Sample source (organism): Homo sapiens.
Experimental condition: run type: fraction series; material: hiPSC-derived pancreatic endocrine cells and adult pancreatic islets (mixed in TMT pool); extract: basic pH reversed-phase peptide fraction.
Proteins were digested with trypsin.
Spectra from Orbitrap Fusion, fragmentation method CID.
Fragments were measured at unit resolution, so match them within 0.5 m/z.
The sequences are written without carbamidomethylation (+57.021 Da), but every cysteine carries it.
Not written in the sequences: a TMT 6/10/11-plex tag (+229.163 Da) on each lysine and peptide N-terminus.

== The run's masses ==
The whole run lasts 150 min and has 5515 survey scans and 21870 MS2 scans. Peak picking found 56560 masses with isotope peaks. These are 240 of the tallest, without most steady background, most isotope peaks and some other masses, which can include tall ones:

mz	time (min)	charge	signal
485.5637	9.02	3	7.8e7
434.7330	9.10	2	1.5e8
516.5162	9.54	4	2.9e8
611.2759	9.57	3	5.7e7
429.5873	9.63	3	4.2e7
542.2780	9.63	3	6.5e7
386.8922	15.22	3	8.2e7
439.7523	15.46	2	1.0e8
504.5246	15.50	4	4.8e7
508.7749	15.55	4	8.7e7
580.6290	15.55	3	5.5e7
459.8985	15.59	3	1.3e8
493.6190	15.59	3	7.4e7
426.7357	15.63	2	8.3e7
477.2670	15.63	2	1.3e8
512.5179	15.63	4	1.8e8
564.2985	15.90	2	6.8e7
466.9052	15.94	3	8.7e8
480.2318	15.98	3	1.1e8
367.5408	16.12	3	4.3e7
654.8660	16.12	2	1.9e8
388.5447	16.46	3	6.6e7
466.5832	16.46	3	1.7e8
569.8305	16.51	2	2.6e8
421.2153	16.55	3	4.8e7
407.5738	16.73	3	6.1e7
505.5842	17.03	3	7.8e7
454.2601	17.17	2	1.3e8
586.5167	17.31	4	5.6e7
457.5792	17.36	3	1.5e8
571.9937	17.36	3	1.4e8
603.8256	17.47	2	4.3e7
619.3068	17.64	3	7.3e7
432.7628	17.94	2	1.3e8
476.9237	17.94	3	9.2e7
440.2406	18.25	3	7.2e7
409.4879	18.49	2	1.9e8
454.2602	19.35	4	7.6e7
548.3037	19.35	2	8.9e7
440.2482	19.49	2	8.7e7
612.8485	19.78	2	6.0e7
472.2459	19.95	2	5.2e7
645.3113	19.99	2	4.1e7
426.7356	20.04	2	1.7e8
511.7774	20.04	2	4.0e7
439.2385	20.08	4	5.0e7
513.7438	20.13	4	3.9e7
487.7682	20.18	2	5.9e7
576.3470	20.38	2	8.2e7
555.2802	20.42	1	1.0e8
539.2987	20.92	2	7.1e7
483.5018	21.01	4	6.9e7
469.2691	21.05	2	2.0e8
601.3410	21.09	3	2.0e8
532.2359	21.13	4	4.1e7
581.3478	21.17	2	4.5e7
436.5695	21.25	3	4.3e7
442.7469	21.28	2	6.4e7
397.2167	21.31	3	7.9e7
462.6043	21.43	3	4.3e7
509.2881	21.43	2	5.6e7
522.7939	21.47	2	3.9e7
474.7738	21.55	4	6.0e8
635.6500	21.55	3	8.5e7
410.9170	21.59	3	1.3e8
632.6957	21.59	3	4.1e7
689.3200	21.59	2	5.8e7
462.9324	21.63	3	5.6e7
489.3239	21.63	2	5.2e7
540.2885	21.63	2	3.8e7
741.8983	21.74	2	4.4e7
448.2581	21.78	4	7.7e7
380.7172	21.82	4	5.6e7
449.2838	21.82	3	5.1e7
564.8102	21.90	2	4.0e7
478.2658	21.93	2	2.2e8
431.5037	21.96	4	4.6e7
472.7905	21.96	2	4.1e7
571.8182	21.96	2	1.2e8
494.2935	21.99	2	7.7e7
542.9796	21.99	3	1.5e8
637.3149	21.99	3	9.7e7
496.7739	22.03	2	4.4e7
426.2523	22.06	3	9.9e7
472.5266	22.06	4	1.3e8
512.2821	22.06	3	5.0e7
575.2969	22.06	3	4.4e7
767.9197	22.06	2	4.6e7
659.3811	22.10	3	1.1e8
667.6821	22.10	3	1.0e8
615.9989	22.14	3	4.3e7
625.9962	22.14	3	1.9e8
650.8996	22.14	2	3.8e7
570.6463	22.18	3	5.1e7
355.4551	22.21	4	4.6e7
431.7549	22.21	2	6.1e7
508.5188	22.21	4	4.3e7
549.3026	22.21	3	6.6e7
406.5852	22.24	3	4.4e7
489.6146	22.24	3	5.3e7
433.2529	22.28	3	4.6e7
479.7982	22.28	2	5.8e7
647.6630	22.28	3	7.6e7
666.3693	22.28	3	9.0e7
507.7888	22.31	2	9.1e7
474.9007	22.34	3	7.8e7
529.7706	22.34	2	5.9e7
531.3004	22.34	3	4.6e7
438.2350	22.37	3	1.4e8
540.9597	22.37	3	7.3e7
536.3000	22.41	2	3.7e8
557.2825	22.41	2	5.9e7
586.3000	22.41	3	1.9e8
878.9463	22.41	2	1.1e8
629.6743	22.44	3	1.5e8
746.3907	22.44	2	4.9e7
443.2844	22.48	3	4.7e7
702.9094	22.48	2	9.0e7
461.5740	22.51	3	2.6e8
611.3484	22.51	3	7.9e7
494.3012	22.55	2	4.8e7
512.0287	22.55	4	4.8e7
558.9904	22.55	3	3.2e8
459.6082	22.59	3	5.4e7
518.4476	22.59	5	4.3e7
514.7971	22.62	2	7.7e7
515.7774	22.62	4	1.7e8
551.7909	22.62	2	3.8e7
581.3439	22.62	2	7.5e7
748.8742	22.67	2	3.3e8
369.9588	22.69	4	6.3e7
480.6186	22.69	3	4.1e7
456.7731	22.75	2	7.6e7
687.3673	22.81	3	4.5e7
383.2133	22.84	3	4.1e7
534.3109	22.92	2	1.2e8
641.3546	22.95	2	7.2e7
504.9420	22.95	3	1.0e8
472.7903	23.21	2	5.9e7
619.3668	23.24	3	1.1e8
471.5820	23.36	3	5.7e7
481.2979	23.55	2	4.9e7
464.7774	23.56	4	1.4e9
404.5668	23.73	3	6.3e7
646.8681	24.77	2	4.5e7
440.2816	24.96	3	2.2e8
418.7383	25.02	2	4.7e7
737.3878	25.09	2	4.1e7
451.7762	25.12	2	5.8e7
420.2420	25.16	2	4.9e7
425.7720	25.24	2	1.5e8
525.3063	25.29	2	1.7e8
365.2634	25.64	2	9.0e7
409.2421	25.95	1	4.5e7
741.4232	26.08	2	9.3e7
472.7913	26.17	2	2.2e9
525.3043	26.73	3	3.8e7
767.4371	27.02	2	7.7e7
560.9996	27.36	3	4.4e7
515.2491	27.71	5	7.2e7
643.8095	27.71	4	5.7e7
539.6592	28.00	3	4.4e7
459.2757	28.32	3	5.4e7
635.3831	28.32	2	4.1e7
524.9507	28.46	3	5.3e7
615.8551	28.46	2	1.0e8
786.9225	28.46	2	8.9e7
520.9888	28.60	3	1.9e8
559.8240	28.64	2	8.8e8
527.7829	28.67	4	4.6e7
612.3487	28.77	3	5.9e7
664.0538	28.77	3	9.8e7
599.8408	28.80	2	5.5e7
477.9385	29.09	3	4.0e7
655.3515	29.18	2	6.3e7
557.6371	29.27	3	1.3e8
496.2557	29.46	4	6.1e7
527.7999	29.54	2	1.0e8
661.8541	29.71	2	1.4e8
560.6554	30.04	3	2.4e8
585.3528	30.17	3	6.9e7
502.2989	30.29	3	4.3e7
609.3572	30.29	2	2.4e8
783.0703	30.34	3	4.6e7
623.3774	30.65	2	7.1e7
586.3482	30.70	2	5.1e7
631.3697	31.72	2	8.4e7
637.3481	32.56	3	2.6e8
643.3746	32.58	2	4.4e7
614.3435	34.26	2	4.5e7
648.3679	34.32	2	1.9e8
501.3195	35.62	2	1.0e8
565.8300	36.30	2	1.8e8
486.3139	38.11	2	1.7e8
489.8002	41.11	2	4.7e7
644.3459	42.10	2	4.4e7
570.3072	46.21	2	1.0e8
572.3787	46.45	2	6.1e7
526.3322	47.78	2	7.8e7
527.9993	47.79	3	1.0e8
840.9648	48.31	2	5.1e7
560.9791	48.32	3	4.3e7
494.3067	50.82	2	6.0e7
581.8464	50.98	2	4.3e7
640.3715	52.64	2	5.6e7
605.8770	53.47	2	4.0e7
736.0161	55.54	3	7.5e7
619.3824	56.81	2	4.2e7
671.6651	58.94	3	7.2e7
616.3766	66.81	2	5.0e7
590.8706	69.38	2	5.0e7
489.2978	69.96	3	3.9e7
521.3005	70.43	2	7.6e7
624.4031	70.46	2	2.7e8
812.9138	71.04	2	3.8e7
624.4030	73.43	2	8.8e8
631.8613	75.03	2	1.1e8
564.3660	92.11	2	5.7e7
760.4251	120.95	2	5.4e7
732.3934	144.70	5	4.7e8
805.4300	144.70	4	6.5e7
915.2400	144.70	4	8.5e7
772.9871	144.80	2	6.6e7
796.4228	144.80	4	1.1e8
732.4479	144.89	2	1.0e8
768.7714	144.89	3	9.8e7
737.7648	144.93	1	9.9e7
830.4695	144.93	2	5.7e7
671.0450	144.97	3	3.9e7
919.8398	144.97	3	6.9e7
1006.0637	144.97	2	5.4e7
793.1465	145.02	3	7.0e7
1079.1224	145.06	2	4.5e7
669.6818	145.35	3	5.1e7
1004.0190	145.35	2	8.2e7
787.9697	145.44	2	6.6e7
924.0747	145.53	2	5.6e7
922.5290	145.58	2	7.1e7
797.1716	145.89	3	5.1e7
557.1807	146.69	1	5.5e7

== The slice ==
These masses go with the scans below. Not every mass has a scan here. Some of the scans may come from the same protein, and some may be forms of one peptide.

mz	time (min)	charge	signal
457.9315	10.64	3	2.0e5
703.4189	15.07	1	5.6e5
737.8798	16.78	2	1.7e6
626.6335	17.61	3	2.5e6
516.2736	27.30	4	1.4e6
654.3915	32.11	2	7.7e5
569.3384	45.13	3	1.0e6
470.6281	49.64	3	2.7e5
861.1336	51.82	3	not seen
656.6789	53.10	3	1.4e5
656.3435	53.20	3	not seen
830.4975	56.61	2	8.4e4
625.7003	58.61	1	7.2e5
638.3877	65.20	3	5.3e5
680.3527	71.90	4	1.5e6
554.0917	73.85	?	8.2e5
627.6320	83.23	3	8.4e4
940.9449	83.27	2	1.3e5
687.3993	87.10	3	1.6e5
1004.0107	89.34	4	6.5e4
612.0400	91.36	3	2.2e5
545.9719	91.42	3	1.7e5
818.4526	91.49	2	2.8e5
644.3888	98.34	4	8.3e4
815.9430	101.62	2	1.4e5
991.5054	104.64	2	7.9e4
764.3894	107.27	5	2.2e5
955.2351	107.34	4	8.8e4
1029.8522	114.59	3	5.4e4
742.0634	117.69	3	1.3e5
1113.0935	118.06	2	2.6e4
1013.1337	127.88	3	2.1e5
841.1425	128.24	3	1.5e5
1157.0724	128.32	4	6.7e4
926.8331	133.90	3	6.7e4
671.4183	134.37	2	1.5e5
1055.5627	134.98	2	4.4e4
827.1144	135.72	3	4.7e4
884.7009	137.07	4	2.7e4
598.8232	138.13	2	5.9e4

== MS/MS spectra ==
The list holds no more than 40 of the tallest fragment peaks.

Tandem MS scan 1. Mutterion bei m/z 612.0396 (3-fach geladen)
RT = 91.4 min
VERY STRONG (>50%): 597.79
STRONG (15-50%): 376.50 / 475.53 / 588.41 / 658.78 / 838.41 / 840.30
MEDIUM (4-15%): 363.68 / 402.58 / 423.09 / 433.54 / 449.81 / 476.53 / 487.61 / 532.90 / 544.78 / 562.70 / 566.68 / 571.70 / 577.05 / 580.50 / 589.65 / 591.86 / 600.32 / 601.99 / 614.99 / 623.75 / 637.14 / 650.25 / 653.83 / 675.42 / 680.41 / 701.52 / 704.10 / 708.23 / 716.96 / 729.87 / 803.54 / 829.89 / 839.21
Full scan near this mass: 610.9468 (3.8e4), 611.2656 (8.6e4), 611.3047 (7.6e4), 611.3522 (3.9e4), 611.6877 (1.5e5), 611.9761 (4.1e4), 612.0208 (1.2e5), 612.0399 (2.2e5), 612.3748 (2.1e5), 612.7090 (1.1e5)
Ranking:
  GDKITWIEGK	0.99
Annotated peaks:
y1: 376.50
y2: 433.54
y3: 562.70
b2: 402.58
b5²⁺: 487.61
b6²⁺: 580.50
b7²⁺: 637.14
b8²⁺: 701.52

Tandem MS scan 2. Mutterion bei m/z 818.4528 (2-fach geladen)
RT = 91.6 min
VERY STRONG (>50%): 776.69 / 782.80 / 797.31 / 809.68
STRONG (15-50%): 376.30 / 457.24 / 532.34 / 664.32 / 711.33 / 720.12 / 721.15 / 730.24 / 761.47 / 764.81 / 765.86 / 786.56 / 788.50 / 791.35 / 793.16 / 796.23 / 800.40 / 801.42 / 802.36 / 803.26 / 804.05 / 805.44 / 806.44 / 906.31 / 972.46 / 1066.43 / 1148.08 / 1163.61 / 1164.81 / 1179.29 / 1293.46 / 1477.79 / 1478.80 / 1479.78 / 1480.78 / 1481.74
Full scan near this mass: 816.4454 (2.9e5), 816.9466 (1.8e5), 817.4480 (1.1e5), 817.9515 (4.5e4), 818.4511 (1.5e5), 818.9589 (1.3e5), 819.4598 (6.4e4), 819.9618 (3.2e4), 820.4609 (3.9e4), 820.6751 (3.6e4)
Ranking:
  INLCLECQK	0.99
Annotated peaks:
y1: 376.30
y3: 664.32
y4: 793.16
y5: 906.31
y6: 1066.43
y8: 1293.46
b2: 457.24
b4: 730.24
b6: 972.46
parent-H2O²⁺: 809.68

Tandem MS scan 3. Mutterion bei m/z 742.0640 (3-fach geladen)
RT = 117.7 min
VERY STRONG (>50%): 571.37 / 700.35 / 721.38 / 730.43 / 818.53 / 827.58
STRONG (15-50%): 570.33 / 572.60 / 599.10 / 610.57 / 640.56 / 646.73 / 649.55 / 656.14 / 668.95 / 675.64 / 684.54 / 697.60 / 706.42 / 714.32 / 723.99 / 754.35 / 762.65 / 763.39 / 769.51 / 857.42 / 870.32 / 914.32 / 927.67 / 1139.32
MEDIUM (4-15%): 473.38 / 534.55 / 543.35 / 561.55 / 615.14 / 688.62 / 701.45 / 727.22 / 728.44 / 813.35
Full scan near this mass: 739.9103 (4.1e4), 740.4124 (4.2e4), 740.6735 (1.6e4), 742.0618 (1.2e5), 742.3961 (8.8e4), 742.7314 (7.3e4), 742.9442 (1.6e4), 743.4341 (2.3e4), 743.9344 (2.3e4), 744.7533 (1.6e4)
Ranking:
  GLGLGTEGPQGTGGLEPDLAR	0.99
Annotated peaks:
y5: 571.37
y6: 700.35
y7: 813.35
y8: 870.32
y9: 927.67
y11²⁺: 543.35
y13²⁺: 656.14
y14²⁺: 684.54
b6: 728.44
b7: 857.42
b8: 914.32
b11²⁺: 599.10
b12²⁺: 649.55
b14²⁺: 706.42
b15²⁺: 763.39
b16²⁺: 827.58
b10-H2O²⁺: 561.55
b12-H2O²⁺: 640.56
b13-H2O²⁺: 668.95
b14-H2O²⁺: 697.60
b16-H2O²⁺: 818.53
b4 or b10²⁺: 570.33
y6+i: 701.45

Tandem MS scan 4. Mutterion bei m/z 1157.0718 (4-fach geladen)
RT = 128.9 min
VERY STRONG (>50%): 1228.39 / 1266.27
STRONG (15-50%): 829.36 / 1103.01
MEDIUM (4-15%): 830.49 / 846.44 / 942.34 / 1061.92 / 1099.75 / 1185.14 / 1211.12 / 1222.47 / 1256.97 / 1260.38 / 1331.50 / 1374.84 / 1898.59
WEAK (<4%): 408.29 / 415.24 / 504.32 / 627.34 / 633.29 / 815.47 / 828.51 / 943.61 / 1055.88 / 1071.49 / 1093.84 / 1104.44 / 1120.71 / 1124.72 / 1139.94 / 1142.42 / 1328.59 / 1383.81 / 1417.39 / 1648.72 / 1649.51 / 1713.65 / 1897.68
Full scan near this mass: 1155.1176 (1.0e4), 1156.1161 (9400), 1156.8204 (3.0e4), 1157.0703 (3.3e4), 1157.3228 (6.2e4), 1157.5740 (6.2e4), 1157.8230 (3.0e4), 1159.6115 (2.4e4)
Ranking:
  LKN[Deamidated]GFPHPEPDCNPSEAASEESNSEIEQEIPVEQK selected as M+1	0.90
Annotated peaks:
y2: 504.32
y3: 633.29
y5: 829.36
y5²⁺: 415.24
y6: 942.34
y7: 1071.49
y9: 1328.59
y17²⁺: 1103.01
b3: 815.47
b3²⁺: 408.29
b7²⁺: 627.34
b11²⁺: 846.44
b18²⁺: 1211.12
b21²⁺: 1383.81
b25³⁺: 1061.92
b26³⁺: 1099.75
b27²⁺: 1713.65
b29³⁺: 1228.39
b30²⁺: 1898.59
b30³⁺: 1266.27
b32³⁺: 1331.50
b30-NH3³⁺ or b30-H2O³⁺: 1260.38
y5+i: 830.49

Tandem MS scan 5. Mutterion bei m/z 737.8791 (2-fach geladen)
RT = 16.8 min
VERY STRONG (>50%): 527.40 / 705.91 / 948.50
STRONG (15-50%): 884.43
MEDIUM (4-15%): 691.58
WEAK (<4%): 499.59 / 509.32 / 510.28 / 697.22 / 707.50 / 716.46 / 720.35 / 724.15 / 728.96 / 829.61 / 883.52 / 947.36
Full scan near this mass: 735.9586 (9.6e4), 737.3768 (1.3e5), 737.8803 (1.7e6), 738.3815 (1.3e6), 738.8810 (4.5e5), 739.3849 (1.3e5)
Ranking:
  SM[Oxidation]QQLDPSPAR	0.90
Annotated peaks:
y5: 527.40
b6: 948.50
y5-H2O: 509.32
parent-H2O²⁺: 728.96

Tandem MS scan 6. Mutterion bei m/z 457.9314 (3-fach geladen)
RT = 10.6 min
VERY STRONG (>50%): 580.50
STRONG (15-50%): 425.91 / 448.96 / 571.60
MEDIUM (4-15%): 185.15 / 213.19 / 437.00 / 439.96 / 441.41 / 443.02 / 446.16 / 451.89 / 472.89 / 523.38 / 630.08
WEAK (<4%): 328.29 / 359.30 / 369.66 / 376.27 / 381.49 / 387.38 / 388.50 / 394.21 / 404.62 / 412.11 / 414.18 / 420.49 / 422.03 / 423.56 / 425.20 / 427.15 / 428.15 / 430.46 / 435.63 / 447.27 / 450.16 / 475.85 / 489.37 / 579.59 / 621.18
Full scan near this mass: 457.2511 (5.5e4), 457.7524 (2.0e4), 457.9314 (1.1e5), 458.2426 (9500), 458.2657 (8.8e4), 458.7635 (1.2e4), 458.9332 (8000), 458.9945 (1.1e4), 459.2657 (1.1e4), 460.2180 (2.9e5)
Ranking: unassigned

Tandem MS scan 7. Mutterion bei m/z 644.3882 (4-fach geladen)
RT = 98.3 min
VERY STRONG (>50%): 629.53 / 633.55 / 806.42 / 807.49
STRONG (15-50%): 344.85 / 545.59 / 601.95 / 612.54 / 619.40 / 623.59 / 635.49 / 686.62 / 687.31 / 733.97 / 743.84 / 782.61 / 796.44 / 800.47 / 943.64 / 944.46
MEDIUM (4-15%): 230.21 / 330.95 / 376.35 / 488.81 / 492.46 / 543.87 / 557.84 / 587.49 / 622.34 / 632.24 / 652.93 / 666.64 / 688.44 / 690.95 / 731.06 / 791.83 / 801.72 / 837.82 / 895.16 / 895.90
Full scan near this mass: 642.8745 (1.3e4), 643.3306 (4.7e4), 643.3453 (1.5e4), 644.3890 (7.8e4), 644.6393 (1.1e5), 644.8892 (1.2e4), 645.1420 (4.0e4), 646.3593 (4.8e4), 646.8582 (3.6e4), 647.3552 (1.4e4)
Ranking:
  KTPPTMEEILKNEK	0.99
Annotated peaks:
y1: 376.35
y3: 619.40
y4²⁺: 488.81
y5²⁺: 545.59
y6²⁺: 601.95
y7²⁺: 666.64
y8²⁺: 731.06
y9²⁺: 796.44
y11²⁺: 895.90
y12²⁺: 944.46
b1: 587.49
b2²⁺: 344.85
b5²⁺: 492.46
b6²⁺: 557.84
b7²⁺: 622.34
b8²⁺: 687.31
b9²⁺: 743.84
b11³⁺: 652.93
b12³⁺: 690.95
b13³⁺: 733.97

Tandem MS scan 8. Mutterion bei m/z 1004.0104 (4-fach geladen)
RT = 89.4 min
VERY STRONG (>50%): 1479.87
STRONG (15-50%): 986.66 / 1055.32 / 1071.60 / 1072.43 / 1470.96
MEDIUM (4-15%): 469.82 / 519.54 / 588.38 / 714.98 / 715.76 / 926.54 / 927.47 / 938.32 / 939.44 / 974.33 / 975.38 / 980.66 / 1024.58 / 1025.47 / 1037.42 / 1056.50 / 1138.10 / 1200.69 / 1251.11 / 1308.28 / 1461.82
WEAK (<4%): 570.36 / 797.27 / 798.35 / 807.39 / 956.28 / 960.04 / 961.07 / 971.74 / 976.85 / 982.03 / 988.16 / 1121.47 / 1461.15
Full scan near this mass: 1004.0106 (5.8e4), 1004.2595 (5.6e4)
Ranking:
  TVGTPIASVPGSTNTGTVPGSEKDSDSM[Oxidation]ETEEK selected as M+1	0.60
  TVGTPIASVPGSTN[Deamidated]TGTVPGSEKDSDSM[Oxidation]ETEEK	0.15
  TVGTPIASVPGSTN[Deamidated]TGTVP[Oxidation]GSEKDSDSMETEEK	0.10
  something else	0.15
Annotated peaks, taking the likeliest candidate:
y16²⁺: 1121.47
y18²⁺: 1200.69
y19²⁺: 1251.11
y20²⁺: 1308.28
y24³⁺: 986.66
y27³⁺: 1072.43
b4: 588.38
b6: 798.35
y24-H2O³⁺: 980.66
b4-H2O: 570.36
b18-H2O²⁺: 926.54

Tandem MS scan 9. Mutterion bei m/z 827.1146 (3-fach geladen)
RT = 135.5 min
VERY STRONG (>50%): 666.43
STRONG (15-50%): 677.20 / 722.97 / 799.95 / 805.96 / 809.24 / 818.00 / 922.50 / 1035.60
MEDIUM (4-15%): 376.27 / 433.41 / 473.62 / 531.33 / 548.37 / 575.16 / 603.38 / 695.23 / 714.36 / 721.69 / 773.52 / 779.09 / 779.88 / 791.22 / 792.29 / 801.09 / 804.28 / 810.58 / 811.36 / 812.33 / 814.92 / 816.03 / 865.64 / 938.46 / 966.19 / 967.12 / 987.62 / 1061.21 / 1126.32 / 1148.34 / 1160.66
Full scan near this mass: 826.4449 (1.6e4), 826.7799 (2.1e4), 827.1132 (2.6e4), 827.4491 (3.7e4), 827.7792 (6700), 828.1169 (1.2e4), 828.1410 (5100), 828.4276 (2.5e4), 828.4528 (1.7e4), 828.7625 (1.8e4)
Ranking:
  M[Oxidation]VVTGDNVGNVILLNM[Oxidation]DGK	0.99
Annotated peaks:
y1: 376.27
y2: 433.41
y3: 548.37
y4: 695.23
y5: 809.24
y6: 922.50
y7: 1035.60
b11²⁺: 666.43
b12²⁺: 722.97
y5-NH3: 792.29

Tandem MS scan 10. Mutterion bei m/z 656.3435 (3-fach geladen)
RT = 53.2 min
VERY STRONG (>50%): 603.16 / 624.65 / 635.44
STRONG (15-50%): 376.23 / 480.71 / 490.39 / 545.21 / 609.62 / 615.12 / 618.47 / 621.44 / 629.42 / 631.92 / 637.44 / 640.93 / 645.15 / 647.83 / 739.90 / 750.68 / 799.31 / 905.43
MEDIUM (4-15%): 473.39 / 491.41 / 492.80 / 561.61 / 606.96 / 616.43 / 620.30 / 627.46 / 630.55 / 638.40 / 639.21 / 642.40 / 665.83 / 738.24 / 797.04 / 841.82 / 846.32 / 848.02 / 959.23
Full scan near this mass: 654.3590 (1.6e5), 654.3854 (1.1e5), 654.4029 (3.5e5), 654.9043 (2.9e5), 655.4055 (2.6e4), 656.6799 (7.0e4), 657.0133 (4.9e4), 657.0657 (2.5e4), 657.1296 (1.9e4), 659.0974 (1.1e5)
Ranking:
  QQSGSELEELM[Oxidation]NK	0.99
Annotated peaks:
y1: 376.23
y2: 490.39
y3: 637.44
y4: 750.68
y7²⁺: 561.61
b6: 846.32
b7²⁺: 480.71
b9²⁺: 609.62
b10²⁺: 665.83
y2-NH3: 473.39
b8²⁺ or a3: 545.21
y2+i: 491.41
y3+i: 638.40

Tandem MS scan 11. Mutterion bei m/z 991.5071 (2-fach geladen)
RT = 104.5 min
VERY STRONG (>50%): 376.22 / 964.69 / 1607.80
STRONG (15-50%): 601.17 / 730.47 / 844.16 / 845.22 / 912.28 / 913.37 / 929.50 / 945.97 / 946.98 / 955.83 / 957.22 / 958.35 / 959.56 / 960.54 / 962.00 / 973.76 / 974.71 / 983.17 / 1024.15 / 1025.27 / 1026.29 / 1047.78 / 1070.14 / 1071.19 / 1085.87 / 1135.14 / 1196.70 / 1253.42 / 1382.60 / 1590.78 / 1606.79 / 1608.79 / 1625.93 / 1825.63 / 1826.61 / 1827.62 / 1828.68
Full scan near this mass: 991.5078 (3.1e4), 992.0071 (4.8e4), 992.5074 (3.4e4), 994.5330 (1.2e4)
Ranking:
  QNEENILNCFDK	0.99
Annotated peaks:
y1: 376.22
y5: 912.28
y6: 1025.27
b3: 601.17
b5: 844.16
b6: 957.22
b7: 1070.14
parent-NH3²⁺: 983.17
y6+i: 1026.29

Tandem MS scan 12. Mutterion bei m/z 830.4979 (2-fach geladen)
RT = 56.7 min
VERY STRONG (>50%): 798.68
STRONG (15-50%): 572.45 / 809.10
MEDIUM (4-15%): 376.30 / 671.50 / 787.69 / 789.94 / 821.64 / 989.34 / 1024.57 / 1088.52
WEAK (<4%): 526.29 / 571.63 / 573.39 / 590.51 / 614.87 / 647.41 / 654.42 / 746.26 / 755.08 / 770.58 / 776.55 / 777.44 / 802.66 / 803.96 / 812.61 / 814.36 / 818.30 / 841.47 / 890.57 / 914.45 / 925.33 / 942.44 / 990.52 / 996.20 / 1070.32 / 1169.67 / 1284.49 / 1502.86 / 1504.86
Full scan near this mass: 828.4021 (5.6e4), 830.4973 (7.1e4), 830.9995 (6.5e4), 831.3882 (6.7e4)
Ranking:
  NM[Oxidation]VQTAVVPVK	0.99
Annotated peaks:
y1: 376.30
y3: 572.45
y4: 671.50
y5: 770.58
b6: 890.57
b8: 1088.52
parent-H2O²⁺: 821.64

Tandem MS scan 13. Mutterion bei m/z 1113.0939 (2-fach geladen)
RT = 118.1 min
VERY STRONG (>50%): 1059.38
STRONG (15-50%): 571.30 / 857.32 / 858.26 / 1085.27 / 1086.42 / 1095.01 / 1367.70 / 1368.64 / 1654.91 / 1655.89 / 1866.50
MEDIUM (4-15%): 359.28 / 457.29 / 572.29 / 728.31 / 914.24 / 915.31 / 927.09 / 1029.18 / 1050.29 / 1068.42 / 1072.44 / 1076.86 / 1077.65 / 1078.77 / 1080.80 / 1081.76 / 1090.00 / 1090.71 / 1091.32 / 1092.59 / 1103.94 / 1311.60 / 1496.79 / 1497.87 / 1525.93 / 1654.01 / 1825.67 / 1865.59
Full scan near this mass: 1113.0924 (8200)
Ranking:
  GLGLGTEGPQGTGGLEPDLAR selected as M+1	0.80
  GLGLGTEGPQ[Deamidated]GTGGLEPDLAR	0.10
Either deamidation, or the instrument picked a heavier isotope.
Annotated peaks, taking the likeliest candidate:
y3: 359.28
y5: 571.30
y14: 1367.70
y17: 1654.91
b6: 728.31
b7: 857.32
b16: 1654.01
y11-NH3: 1068.42
y5+i: 572.29
y17+i: 1655.89

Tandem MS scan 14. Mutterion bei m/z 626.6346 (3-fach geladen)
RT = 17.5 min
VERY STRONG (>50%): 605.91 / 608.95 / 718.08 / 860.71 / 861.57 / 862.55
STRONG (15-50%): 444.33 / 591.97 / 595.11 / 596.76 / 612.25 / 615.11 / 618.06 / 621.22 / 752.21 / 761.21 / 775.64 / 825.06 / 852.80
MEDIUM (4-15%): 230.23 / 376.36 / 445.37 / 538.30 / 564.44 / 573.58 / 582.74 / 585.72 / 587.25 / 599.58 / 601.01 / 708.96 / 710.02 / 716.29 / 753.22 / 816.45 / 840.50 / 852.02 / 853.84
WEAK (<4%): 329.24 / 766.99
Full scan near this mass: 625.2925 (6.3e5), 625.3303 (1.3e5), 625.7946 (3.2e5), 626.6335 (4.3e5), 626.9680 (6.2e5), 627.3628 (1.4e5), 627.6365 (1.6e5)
Ranking: no reliable match

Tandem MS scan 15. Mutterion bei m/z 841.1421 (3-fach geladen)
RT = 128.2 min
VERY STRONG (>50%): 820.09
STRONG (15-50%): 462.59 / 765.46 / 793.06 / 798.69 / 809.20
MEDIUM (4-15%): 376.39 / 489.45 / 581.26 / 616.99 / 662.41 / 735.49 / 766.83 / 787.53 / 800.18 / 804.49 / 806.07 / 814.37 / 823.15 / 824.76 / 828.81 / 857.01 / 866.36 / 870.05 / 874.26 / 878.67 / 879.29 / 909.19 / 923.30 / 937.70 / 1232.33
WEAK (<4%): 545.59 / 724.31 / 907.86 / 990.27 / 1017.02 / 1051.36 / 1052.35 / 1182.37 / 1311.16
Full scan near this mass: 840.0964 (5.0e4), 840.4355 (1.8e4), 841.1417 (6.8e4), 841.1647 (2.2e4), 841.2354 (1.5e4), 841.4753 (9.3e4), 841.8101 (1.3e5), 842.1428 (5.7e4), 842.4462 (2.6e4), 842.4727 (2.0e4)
Ranking:
  VIRPLDQPSSFDATP[Oxidation]YIK	0.75
  something else	0.25
Annotated peaks:
y1: 376.39
y2: 489.45
y4: 765.46
y6: 937.70
y12²⁺: 800.18
b6²⁺: 462.59
b11²⁺: 735.49
b12²⁺: 793.06
b13²⁺: 828.81
b14²⁺: 879.29
b16²⁺: 1017.02
b14-H2O²⁺: 870.05

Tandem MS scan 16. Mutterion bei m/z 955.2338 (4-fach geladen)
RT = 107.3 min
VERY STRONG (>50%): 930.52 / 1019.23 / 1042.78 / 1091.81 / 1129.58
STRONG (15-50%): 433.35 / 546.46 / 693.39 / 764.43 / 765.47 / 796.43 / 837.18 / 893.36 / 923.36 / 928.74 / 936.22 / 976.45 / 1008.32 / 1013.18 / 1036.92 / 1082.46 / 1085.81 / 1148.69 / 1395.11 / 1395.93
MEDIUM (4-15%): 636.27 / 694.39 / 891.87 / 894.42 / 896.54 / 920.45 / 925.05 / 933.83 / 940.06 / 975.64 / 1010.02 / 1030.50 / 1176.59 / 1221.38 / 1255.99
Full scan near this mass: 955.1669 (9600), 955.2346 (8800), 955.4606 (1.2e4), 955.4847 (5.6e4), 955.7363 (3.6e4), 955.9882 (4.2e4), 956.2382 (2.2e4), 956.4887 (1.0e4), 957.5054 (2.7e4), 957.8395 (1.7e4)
Ranking:
  VVRPDSELGERPPEDNQSFQYDHEAFLGK	0.90
Annotated peaks:
y2: 433.35
y3: 546.46
y4: 693.39
y5: 764.43
y6: 893.36
y7: 1030.50
y22³⁺: 936.22
y24³⁺: 1008.32
b5: 796.43
b15³⁺: 636.27
b20²⁺: 1255.99
b21³⁺: 891.87
b22²⁺: 1395.11
b24³⁺: 1019.23
b25³⁺: 1042.78
b26³⁺: 1091.81
b27³⁺: 1129.58
y4+i: 694.39
y5+i: 765.47
y6+i: 894.42

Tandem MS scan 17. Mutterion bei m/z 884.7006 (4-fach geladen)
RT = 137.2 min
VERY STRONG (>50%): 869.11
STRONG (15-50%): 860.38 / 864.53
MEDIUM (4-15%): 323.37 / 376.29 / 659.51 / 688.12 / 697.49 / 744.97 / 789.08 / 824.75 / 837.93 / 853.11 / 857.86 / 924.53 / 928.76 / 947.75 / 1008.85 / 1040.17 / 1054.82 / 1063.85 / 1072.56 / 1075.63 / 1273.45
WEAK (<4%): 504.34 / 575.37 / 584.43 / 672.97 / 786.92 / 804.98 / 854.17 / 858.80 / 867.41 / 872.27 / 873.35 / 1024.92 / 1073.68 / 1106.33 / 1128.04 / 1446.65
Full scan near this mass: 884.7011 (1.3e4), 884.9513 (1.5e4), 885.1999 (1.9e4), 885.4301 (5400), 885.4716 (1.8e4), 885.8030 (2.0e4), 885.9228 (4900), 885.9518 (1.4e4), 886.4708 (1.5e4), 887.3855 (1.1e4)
Ranking:
  GLLALGDYM[Oxidation]NVQCHACIGGTNVGEDIRK	0.90
Annotated peaks:
y1: 376.29
y3²⁺: 323.37
y10²⁺: 659.51
y11²⁺: 688.12
y13²⁺: 824.75
y14²⁺: 860.38
y15²⁺: 928.76
b4: 584.43
b5: 697.49
b7: 869.11
b16²⁺: 1024.92
y16²⁺ or y25³⁺: 1008.85

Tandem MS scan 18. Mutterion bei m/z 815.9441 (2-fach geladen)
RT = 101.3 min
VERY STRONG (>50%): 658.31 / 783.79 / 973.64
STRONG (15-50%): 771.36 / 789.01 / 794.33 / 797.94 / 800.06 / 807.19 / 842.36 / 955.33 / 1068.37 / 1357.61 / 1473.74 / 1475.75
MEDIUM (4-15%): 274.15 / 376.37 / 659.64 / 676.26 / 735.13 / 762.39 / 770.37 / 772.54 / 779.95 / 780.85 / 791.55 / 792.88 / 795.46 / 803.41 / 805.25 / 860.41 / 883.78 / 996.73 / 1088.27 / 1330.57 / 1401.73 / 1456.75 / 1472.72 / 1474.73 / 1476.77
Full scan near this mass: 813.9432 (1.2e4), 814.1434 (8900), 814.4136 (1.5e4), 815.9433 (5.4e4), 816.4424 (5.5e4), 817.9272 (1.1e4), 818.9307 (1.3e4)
Ranking:
  ANQDLALLCEVR	0.99
Annotated peaks:
y2: 274.15
y5: 676.26
y7: 860.41
y8: 973.64
y9: 1088.27
y11: 1330.57
b4: 658.31
b5: 771.36
b6: 842.36
b7: 955.33
b8: 1068.37
b10: 1357.61
b11: 1456.75
parent-H2O²⁺: 807.19
b5+i: 772.54

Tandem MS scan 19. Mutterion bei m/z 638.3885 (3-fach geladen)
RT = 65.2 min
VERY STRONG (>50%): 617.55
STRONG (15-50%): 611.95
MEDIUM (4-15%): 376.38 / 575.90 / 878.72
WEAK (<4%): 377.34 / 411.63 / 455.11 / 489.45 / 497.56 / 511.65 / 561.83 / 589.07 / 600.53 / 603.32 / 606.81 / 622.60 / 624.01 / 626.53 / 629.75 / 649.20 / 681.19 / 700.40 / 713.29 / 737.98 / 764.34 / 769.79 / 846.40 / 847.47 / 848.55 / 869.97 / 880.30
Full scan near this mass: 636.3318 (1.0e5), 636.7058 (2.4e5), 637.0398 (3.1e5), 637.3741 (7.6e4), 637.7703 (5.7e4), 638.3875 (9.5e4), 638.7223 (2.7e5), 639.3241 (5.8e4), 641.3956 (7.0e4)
Ranking:
  KFSSIQM[Oxidation]QLK	0.99
Annotated peaks:
y1: 376.38
y2: 489.45
y3: 617.55
b4²⁺: 455.11
b5²⁺: 511.65
b8²⁺: 713.29
b9²⁺: 769.79
y1+i: 377.34

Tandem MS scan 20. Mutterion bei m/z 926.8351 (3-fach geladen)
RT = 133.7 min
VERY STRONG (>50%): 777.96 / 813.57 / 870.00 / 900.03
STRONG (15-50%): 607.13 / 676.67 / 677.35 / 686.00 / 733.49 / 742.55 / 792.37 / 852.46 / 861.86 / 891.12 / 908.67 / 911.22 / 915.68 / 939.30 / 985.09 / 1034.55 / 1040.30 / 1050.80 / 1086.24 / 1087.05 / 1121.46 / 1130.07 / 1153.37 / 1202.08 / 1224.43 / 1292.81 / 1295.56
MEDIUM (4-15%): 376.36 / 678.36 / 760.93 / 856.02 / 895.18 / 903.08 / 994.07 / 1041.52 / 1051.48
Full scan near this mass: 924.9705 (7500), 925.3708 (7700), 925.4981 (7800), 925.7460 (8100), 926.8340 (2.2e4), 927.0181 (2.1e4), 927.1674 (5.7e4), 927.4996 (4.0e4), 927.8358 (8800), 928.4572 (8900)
Ranking:
  TVCTIAAHEGTLAAITFNASGSK	0.99
Annotated peaks:
y4: 607.13
y6: 792.37
y7: 939.30
y8: 1040.30
y9: 1153.37
y11: 1295.56
b11²⁺: 686.00
b12²⁺: 742.55
b13²⁺: 777.96
b14²⁺: 813.57
b15²⁺: 870.00
b17²⁺: 994.07
b18²⁺: 1050.80
b20²⁺: 1130.07
b22²⁺: 1202.08
b11-H2O²⁺: 676.67
b12-H2O²⁺: 733.49
b16-H2O²⁺: 911.22
b17-H2O²⁺: 985.09
y10 or y22²⁺: 1224.43

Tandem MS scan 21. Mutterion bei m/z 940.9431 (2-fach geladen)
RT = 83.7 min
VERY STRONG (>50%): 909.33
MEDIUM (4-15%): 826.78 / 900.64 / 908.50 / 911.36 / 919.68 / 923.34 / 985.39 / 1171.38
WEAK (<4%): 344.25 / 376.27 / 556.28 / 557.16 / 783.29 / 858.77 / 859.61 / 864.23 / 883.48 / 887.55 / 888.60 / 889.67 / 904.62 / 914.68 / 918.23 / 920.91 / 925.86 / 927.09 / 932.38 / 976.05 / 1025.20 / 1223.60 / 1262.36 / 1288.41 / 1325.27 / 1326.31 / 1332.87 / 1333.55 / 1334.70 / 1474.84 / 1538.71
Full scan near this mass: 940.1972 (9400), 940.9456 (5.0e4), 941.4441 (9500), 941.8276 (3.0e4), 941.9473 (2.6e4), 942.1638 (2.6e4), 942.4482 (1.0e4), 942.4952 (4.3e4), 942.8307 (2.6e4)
Ranking:
  NPDNEFANM[Oxidation]WIER	0.90
Annotated peaks:
y6: 864.23
b1: 344.25
b3: 556.28

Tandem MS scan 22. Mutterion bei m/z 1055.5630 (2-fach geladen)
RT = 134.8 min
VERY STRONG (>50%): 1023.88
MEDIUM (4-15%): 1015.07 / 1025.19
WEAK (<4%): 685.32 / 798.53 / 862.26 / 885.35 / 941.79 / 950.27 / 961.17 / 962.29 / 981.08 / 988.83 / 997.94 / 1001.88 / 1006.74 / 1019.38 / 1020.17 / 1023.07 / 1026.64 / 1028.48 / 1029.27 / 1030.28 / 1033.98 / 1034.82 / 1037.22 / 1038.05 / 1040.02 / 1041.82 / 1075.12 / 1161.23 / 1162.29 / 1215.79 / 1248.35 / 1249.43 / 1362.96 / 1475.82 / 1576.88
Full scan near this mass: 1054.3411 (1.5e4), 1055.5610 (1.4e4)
Ranking:
  GM[Oxidation]TTLLSSLGAQCVIASR	0.60
  something else	0.40
Annotated peaks:
y9: 961.17
y12: 1248.35
a11: 1249.43

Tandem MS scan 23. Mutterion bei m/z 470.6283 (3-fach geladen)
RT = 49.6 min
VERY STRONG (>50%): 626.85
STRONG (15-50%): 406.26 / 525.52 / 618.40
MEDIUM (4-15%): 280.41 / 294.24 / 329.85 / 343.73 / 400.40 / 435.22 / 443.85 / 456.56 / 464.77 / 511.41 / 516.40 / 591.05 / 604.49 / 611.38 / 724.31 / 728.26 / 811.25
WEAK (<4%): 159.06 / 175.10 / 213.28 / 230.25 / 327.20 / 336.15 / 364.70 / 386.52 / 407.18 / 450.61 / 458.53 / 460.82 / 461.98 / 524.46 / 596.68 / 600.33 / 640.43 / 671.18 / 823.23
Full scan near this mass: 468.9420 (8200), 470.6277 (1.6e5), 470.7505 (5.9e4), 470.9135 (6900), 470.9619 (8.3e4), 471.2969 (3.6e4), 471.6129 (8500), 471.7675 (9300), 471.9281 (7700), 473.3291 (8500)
Ranking:
  KVISYWR	0.99
Annotated peaks:
y1: 175.10
y4: 611.38
y5: 724.31
b1²⁺: 294.24
b2²⁺: 343.73
b3²⁺: 400.40
b4²⁺: 443.85
b5²⁺: 525.52
b6²⁺: 618.40
parent-H2O³⁺: 464.77
W immonium: 159.06

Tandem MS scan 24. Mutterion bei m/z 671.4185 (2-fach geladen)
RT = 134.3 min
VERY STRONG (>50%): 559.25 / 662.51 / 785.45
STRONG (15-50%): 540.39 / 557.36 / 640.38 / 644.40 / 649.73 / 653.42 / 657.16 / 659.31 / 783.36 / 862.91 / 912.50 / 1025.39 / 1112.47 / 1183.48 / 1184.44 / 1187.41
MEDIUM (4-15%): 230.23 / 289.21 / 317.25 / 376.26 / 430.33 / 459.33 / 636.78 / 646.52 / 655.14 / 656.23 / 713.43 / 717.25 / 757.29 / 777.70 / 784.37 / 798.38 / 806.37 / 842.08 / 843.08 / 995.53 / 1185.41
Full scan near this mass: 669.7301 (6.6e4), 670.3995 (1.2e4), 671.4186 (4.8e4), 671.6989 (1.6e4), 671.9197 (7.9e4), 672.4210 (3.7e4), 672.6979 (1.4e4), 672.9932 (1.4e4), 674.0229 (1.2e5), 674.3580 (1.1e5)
Ranking:
  SLELIPLTAR	0.99
Annotated peaks:
y5: 557.36
y7: 783.36
y8: 912.50
y9: 1025.39
b1: 317.25
b2: 430.33
b3: 559.25
b5: 785.45
b7: 995.53
y6-NH3: 653.42
a1: 289.21
a4: 644.40
parent-H2O²⁺: 662.51
y7+i: 784.37

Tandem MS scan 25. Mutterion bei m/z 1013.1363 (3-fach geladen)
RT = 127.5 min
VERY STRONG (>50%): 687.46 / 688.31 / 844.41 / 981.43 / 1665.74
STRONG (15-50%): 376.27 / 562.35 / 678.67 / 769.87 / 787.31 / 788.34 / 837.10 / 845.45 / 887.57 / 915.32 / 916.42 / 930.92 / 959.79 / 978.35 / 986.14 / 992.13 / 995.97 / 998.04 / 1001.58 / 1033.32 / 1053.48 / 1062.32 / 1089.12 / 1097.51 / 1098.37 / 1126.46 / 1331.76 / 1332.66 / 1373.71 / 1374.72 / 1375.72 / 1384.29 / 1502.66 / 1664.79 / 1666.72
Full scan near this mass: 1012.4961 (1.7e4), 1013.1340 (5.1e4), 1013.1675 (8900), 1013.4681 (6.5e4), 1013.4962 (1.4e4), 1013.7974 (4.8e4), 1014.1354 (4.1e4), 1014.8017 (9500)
Ranking:
  M[Oxidation]TEEFDEDSGDYPLTM[Oxidation]AGPQWK	0.90
Annotated peaks:
y1: 376.27
y2: 562.35
y4: 787.31
y5: 844.41
y6: 915.32
y10: 1373.71
y10²⁺: 687.46
b12: 1664.79
b17²⁺: 1097.51
b18²⁺: 1126.46
b21²⁺: 1331.76
y7 or b16²⁺: 1062.32
y5+i: 845.45
y6+i: 916.42

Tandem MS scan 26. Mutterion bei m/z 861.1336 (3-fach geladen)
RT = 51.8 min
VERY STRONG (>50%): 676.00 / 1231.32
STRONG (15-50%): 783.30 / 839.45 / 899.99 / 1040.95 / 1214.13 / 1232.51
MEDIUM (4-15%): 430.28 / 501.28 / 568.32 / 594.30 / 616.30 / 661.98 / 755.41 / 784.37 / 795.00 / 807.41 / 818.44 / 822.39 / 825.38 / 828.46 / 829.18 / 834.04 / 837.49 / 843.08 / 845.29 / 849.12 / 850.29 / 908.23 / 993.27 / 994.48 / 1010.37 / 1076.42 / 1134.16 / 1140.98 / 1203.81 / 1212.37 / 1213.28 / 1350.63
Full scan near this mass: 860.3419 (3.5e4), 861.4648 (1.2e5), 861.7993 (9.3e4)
Ranking:
  AEAPGQPLKPPEGQEGFSQR	0.99
Annotated peaks:
y5: 594.30
y8: 908.23
y11: 1231.32
y11²⁺: 616.30
y12²⁺: 795.00
y14²⁺: 899.99
y16³⁺: 661.98
y17²⁺: 1040.95
y18²⁺: 1076.42
y19²⁺: 1140.98
b2: 430.28
b3: 501.28
b6: 783.30
b8: 993.27
b9: 1350.63
b9²⁺: 676.00
b12²⁺: 837.49
b15²⁺: 994.48
b12-H2O²⁺: 828.46
b6+i: 784.37
y11+i: 1232.51

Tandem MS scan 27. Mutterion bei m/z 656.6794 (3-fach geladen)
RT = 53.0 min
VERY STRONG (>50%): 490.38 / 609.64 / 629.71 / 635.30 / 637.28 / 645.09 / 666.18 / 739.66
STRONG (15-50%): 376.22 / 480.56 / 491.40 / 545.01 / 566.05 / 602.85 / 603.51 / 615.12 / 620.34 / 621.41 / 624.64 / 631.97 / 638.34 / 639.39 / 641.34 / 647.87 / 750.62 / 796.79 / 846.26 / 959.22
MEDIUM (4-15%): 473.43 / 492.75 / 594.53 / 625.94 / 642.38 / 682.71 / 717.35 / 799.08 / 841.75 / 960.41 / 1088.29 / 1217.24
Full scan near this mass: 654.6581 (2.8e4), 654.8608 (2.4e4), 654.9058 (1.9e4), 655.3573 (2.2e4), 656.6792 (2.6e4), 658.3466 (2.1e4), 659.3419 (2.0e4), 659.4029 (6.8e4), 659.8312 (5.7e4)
Ranking:
  QQSGSELEELM[Oxidation]NK selected as M+1	0.99
Annotated peaks:
y1: 376.22
y2: 490.38
y3: 637.28
y4: 750.62
y8²⁺: 625.94
b5: 717.35
b6: 846.26
b7²⁺: 480.56
b8: 1088.29
b8²⁺: 545.01
b9²⁺: 609.64
b10²⁺: 666.18
b11²⁺: 739.66
y3-NH3: 620.34
y2+i: 491.40
y3+i: 638.34

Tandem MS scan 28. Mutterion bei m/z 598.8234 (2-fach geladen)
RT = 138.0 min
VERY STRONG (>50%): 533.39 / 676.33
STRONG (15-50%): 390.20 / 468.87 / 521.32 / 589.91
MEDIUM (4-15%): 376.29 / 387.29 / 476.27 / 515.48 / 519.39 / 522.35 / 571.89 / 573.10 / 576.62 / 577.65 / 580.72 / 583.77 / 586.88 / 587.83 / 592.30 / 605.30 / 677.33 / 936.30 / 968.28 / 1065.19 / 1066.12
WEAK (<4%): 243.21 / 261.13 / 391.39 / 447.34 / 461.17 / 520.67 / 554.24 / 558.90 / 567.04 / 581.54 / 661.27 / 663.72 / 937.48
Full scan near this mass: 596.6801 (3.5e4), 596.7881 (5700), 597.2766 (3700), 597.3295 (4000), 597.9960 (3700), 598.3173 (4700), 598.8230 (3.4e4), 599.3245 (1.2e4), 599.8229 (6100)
Ranking:
  FVEAPYEI	0.99
Annotated peaks:
y2: 261.13
y4: 521.32
y5: 592.30
b2: 476.27
b3: 605.30
b4: 676.33
b6: 936.30
y2-H2O: 243.21
parent-H2O²⁺: 589.91
y4+i: 522.35
b4+i: 677.33
b6+i: 937.48

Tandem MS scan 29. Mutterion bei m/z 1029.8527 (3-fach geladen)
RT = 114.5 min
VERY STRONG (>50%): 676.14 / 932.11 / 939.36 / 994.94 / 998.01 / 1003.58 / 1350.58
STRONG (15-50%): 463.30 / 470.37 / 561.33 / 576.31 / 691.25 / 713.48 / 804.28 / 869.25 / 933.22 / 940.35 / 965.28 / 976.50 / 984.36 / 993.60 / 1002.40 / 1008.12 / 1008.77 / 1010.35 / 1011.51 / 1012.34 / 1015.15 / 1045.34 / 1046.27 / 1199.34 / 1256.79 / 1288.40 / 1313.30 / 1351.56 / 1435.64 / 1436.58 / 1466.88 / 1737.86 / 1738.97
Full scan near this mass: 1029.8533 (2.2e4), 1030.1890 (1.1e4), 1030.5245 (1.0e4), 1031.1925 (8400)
Ranking:
  CVSDLQIGGEFSNTPDQAPEHISK	0.99
Annotated peaks:
y2: 463.30
y3: 576.31
y6: 939.36
y6²⁺: 470.37
y7: 1010.35
y10: 1350.58
y15²⁺: 965.28
y16²⁺: 993.60
y20²⁺: 1199.34
b4: 691.25
b5: 804.28
b6: 932.11
b7: 1045.34
b10: 1288.40
b11: 1435.64
b14: 1737.86
b14²⁺: 869.25
b22²⁺: 1313.30
y16-H2O²⁺: 984.36
y4 or y18-H2O³⁺: 713.48
y21²⁺ or b21²⁺: 1256.79
b6+i: 933.22
y6+i: 940.35
y10+i: 1351.56
b11+i: 1436.58
b14+i: 1738.97

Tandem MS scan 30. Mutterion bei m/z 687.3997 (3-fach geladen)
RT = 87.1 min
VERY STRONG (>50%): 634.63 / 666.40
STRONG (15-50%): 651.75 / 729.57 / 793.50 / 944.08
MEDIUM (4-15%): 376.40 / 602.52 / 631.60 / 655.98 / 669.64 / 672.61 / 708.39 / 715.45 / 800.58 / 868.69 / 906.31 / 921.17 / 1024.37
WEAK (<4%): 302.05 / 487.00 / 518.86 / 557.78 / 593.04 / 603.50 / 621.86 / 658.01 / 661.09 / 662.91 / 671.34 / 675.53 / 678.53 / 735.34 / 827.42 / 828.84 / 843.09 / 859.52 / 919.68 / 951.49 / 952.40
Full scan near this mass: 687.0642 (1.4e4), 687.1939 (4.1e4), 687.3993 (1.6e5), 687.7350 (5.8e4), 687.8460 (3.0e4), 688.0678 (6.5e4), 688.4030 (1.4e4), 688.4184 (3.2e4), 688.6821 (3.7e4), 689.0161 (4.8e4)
Ranking:
  IM[Oxidation]TSDSRPIVPLEK	0.95
Annotated peaks:
y1: 376.40
y4: 715.45
y9²⁺: 634.63
y13²⁺: 859.52
b4: 678.53
b5: 793.50
b13²⁺: 843.09

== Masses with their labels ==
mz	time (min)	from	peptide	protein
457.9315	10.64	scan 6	not assigned	-
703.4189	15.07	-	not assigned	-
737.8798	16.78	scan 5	SM[Oxidation]QQLDPSPAR	DSN1
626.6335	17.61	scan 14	not assigned	-
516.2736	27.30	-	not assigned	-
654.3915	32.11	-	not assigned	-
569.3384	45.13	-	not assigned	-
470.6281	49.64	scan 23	KVISYWR	EPHX1
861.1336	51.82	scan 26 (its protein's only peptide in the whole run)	AEAPGQPLKPPEGQEGFSQR	ZNF629 (rests on one peptide)
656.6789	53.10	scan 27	QQSGSELEELM[Oxidation]NK selected as M+1	EPS8L2
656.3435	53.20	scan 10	QQSGSELEELM[Oxidation]NK	EPS8L2
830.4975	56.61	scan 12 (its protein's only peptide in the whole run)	NM[Oxidation]VQTAVVPVK	PPP1R8 (rests on one peptide)
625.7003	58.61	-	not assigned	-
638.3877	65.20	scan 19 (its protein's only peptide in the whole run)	KFSSIQM[Oxidation]QLK	PBX3 (or a close relative) (rests on one peptide)
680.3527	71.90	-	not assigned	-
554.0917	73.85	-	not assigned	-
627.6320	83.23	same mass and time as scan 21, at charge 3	NPDNEFANM[Oxidation]WIER	DOCK1
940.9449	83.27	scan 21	NPDNEFANM[Oxidation]WIER	DOCK1
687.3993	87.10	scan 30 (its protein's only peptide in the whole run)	IM[Oxidation]TSDSRPIVPLEK	NCOA7 (rests on one peptide)
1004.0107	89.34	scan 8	TVGTPIASVPGSTNTGTVPGSEKDSDSM[Oxidation]ETEEK selected as M+1 (modification uncertain)	PSMD1
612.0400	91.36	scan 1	GDKITWIEGK	EGLN1
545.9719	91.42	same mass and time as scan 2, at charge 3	INLCLECQK	ZFYVE1
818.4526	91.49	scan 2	INLCLECQK	ZFYVE1
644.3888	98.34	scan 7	KTPPTMEEILKNEK	NDUFAF2
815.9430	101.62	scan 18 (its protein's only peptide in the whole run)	ANQDLALLCEVR	CCDC77 (rests on one peptide)
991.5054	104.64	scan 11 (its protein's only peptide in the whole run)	QNEENILNCFDK	PRPF39 (rests on one peptide)
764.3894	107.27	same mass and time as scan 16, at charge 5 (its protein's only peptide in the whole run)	VVRPDSELGERPPEDNQSFQYDHEAFLGK	RCN1 (rests on one peptide)
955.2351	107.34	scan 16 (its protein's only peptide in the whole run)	VVRPDSELGERPPEDNQSFQYDHEAFLGK	RCN1 (rests on one peptide)
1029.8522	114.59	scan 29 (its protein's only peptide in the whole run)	CVSDLQIGGEFSNTPDQAPEHISK	SNAPC3 (rests on one peptide)
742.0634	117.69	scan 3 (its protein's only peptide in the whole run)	GLGLGTEGPQGTGGLEPDLAR	RNF31 (rests on one peptide)
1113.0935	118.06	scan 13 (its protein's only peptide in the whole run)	GLGLGTEGPQGTGGLEPDLAR selected as M+1 (uncertain)	RNF31 (rests on one peptide)
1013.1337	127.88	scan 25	M[Oxidation]TEEFDEDSGDYPLTM[Oxidation]AGPQWK	STAG2 (or a close relative)
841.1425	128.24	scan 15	VIRPLDQPSSFDATP[Oxidation]YIK (uncertain)	CAND1, if the peptide is right
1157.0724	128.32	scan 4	LKN[Deamidated]GFPHPEPDCNPSEAASEESNSEIEQEIPVEQK selected as M+1	DDX21
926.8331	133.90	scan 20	TVCTIAAHEGTLAAITFNASGSK	WIPI1
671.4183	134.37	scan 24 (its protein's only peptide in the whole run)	SLELIPLTAR	RALGAPA2 (rests on one peptide)
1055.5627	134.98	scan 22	GM[Oxidation]TTLLSSLGAQCVIASR (uncertain)	DECR1, if the peptide is right
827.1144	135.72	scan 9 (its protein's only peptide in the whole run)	M[Oxidation]VVTGDNVGNVILLNM[Oxidation]DGK	DDB2 (rests on one peptide)
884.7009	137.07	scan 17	GLLALGDYM[Oxidation]NVQCHACIGGTNVGEDIRK	EIF4A3
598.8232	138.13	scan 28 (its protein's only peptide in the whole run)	FVEAPYEI	FAM234B (rests on one peptide)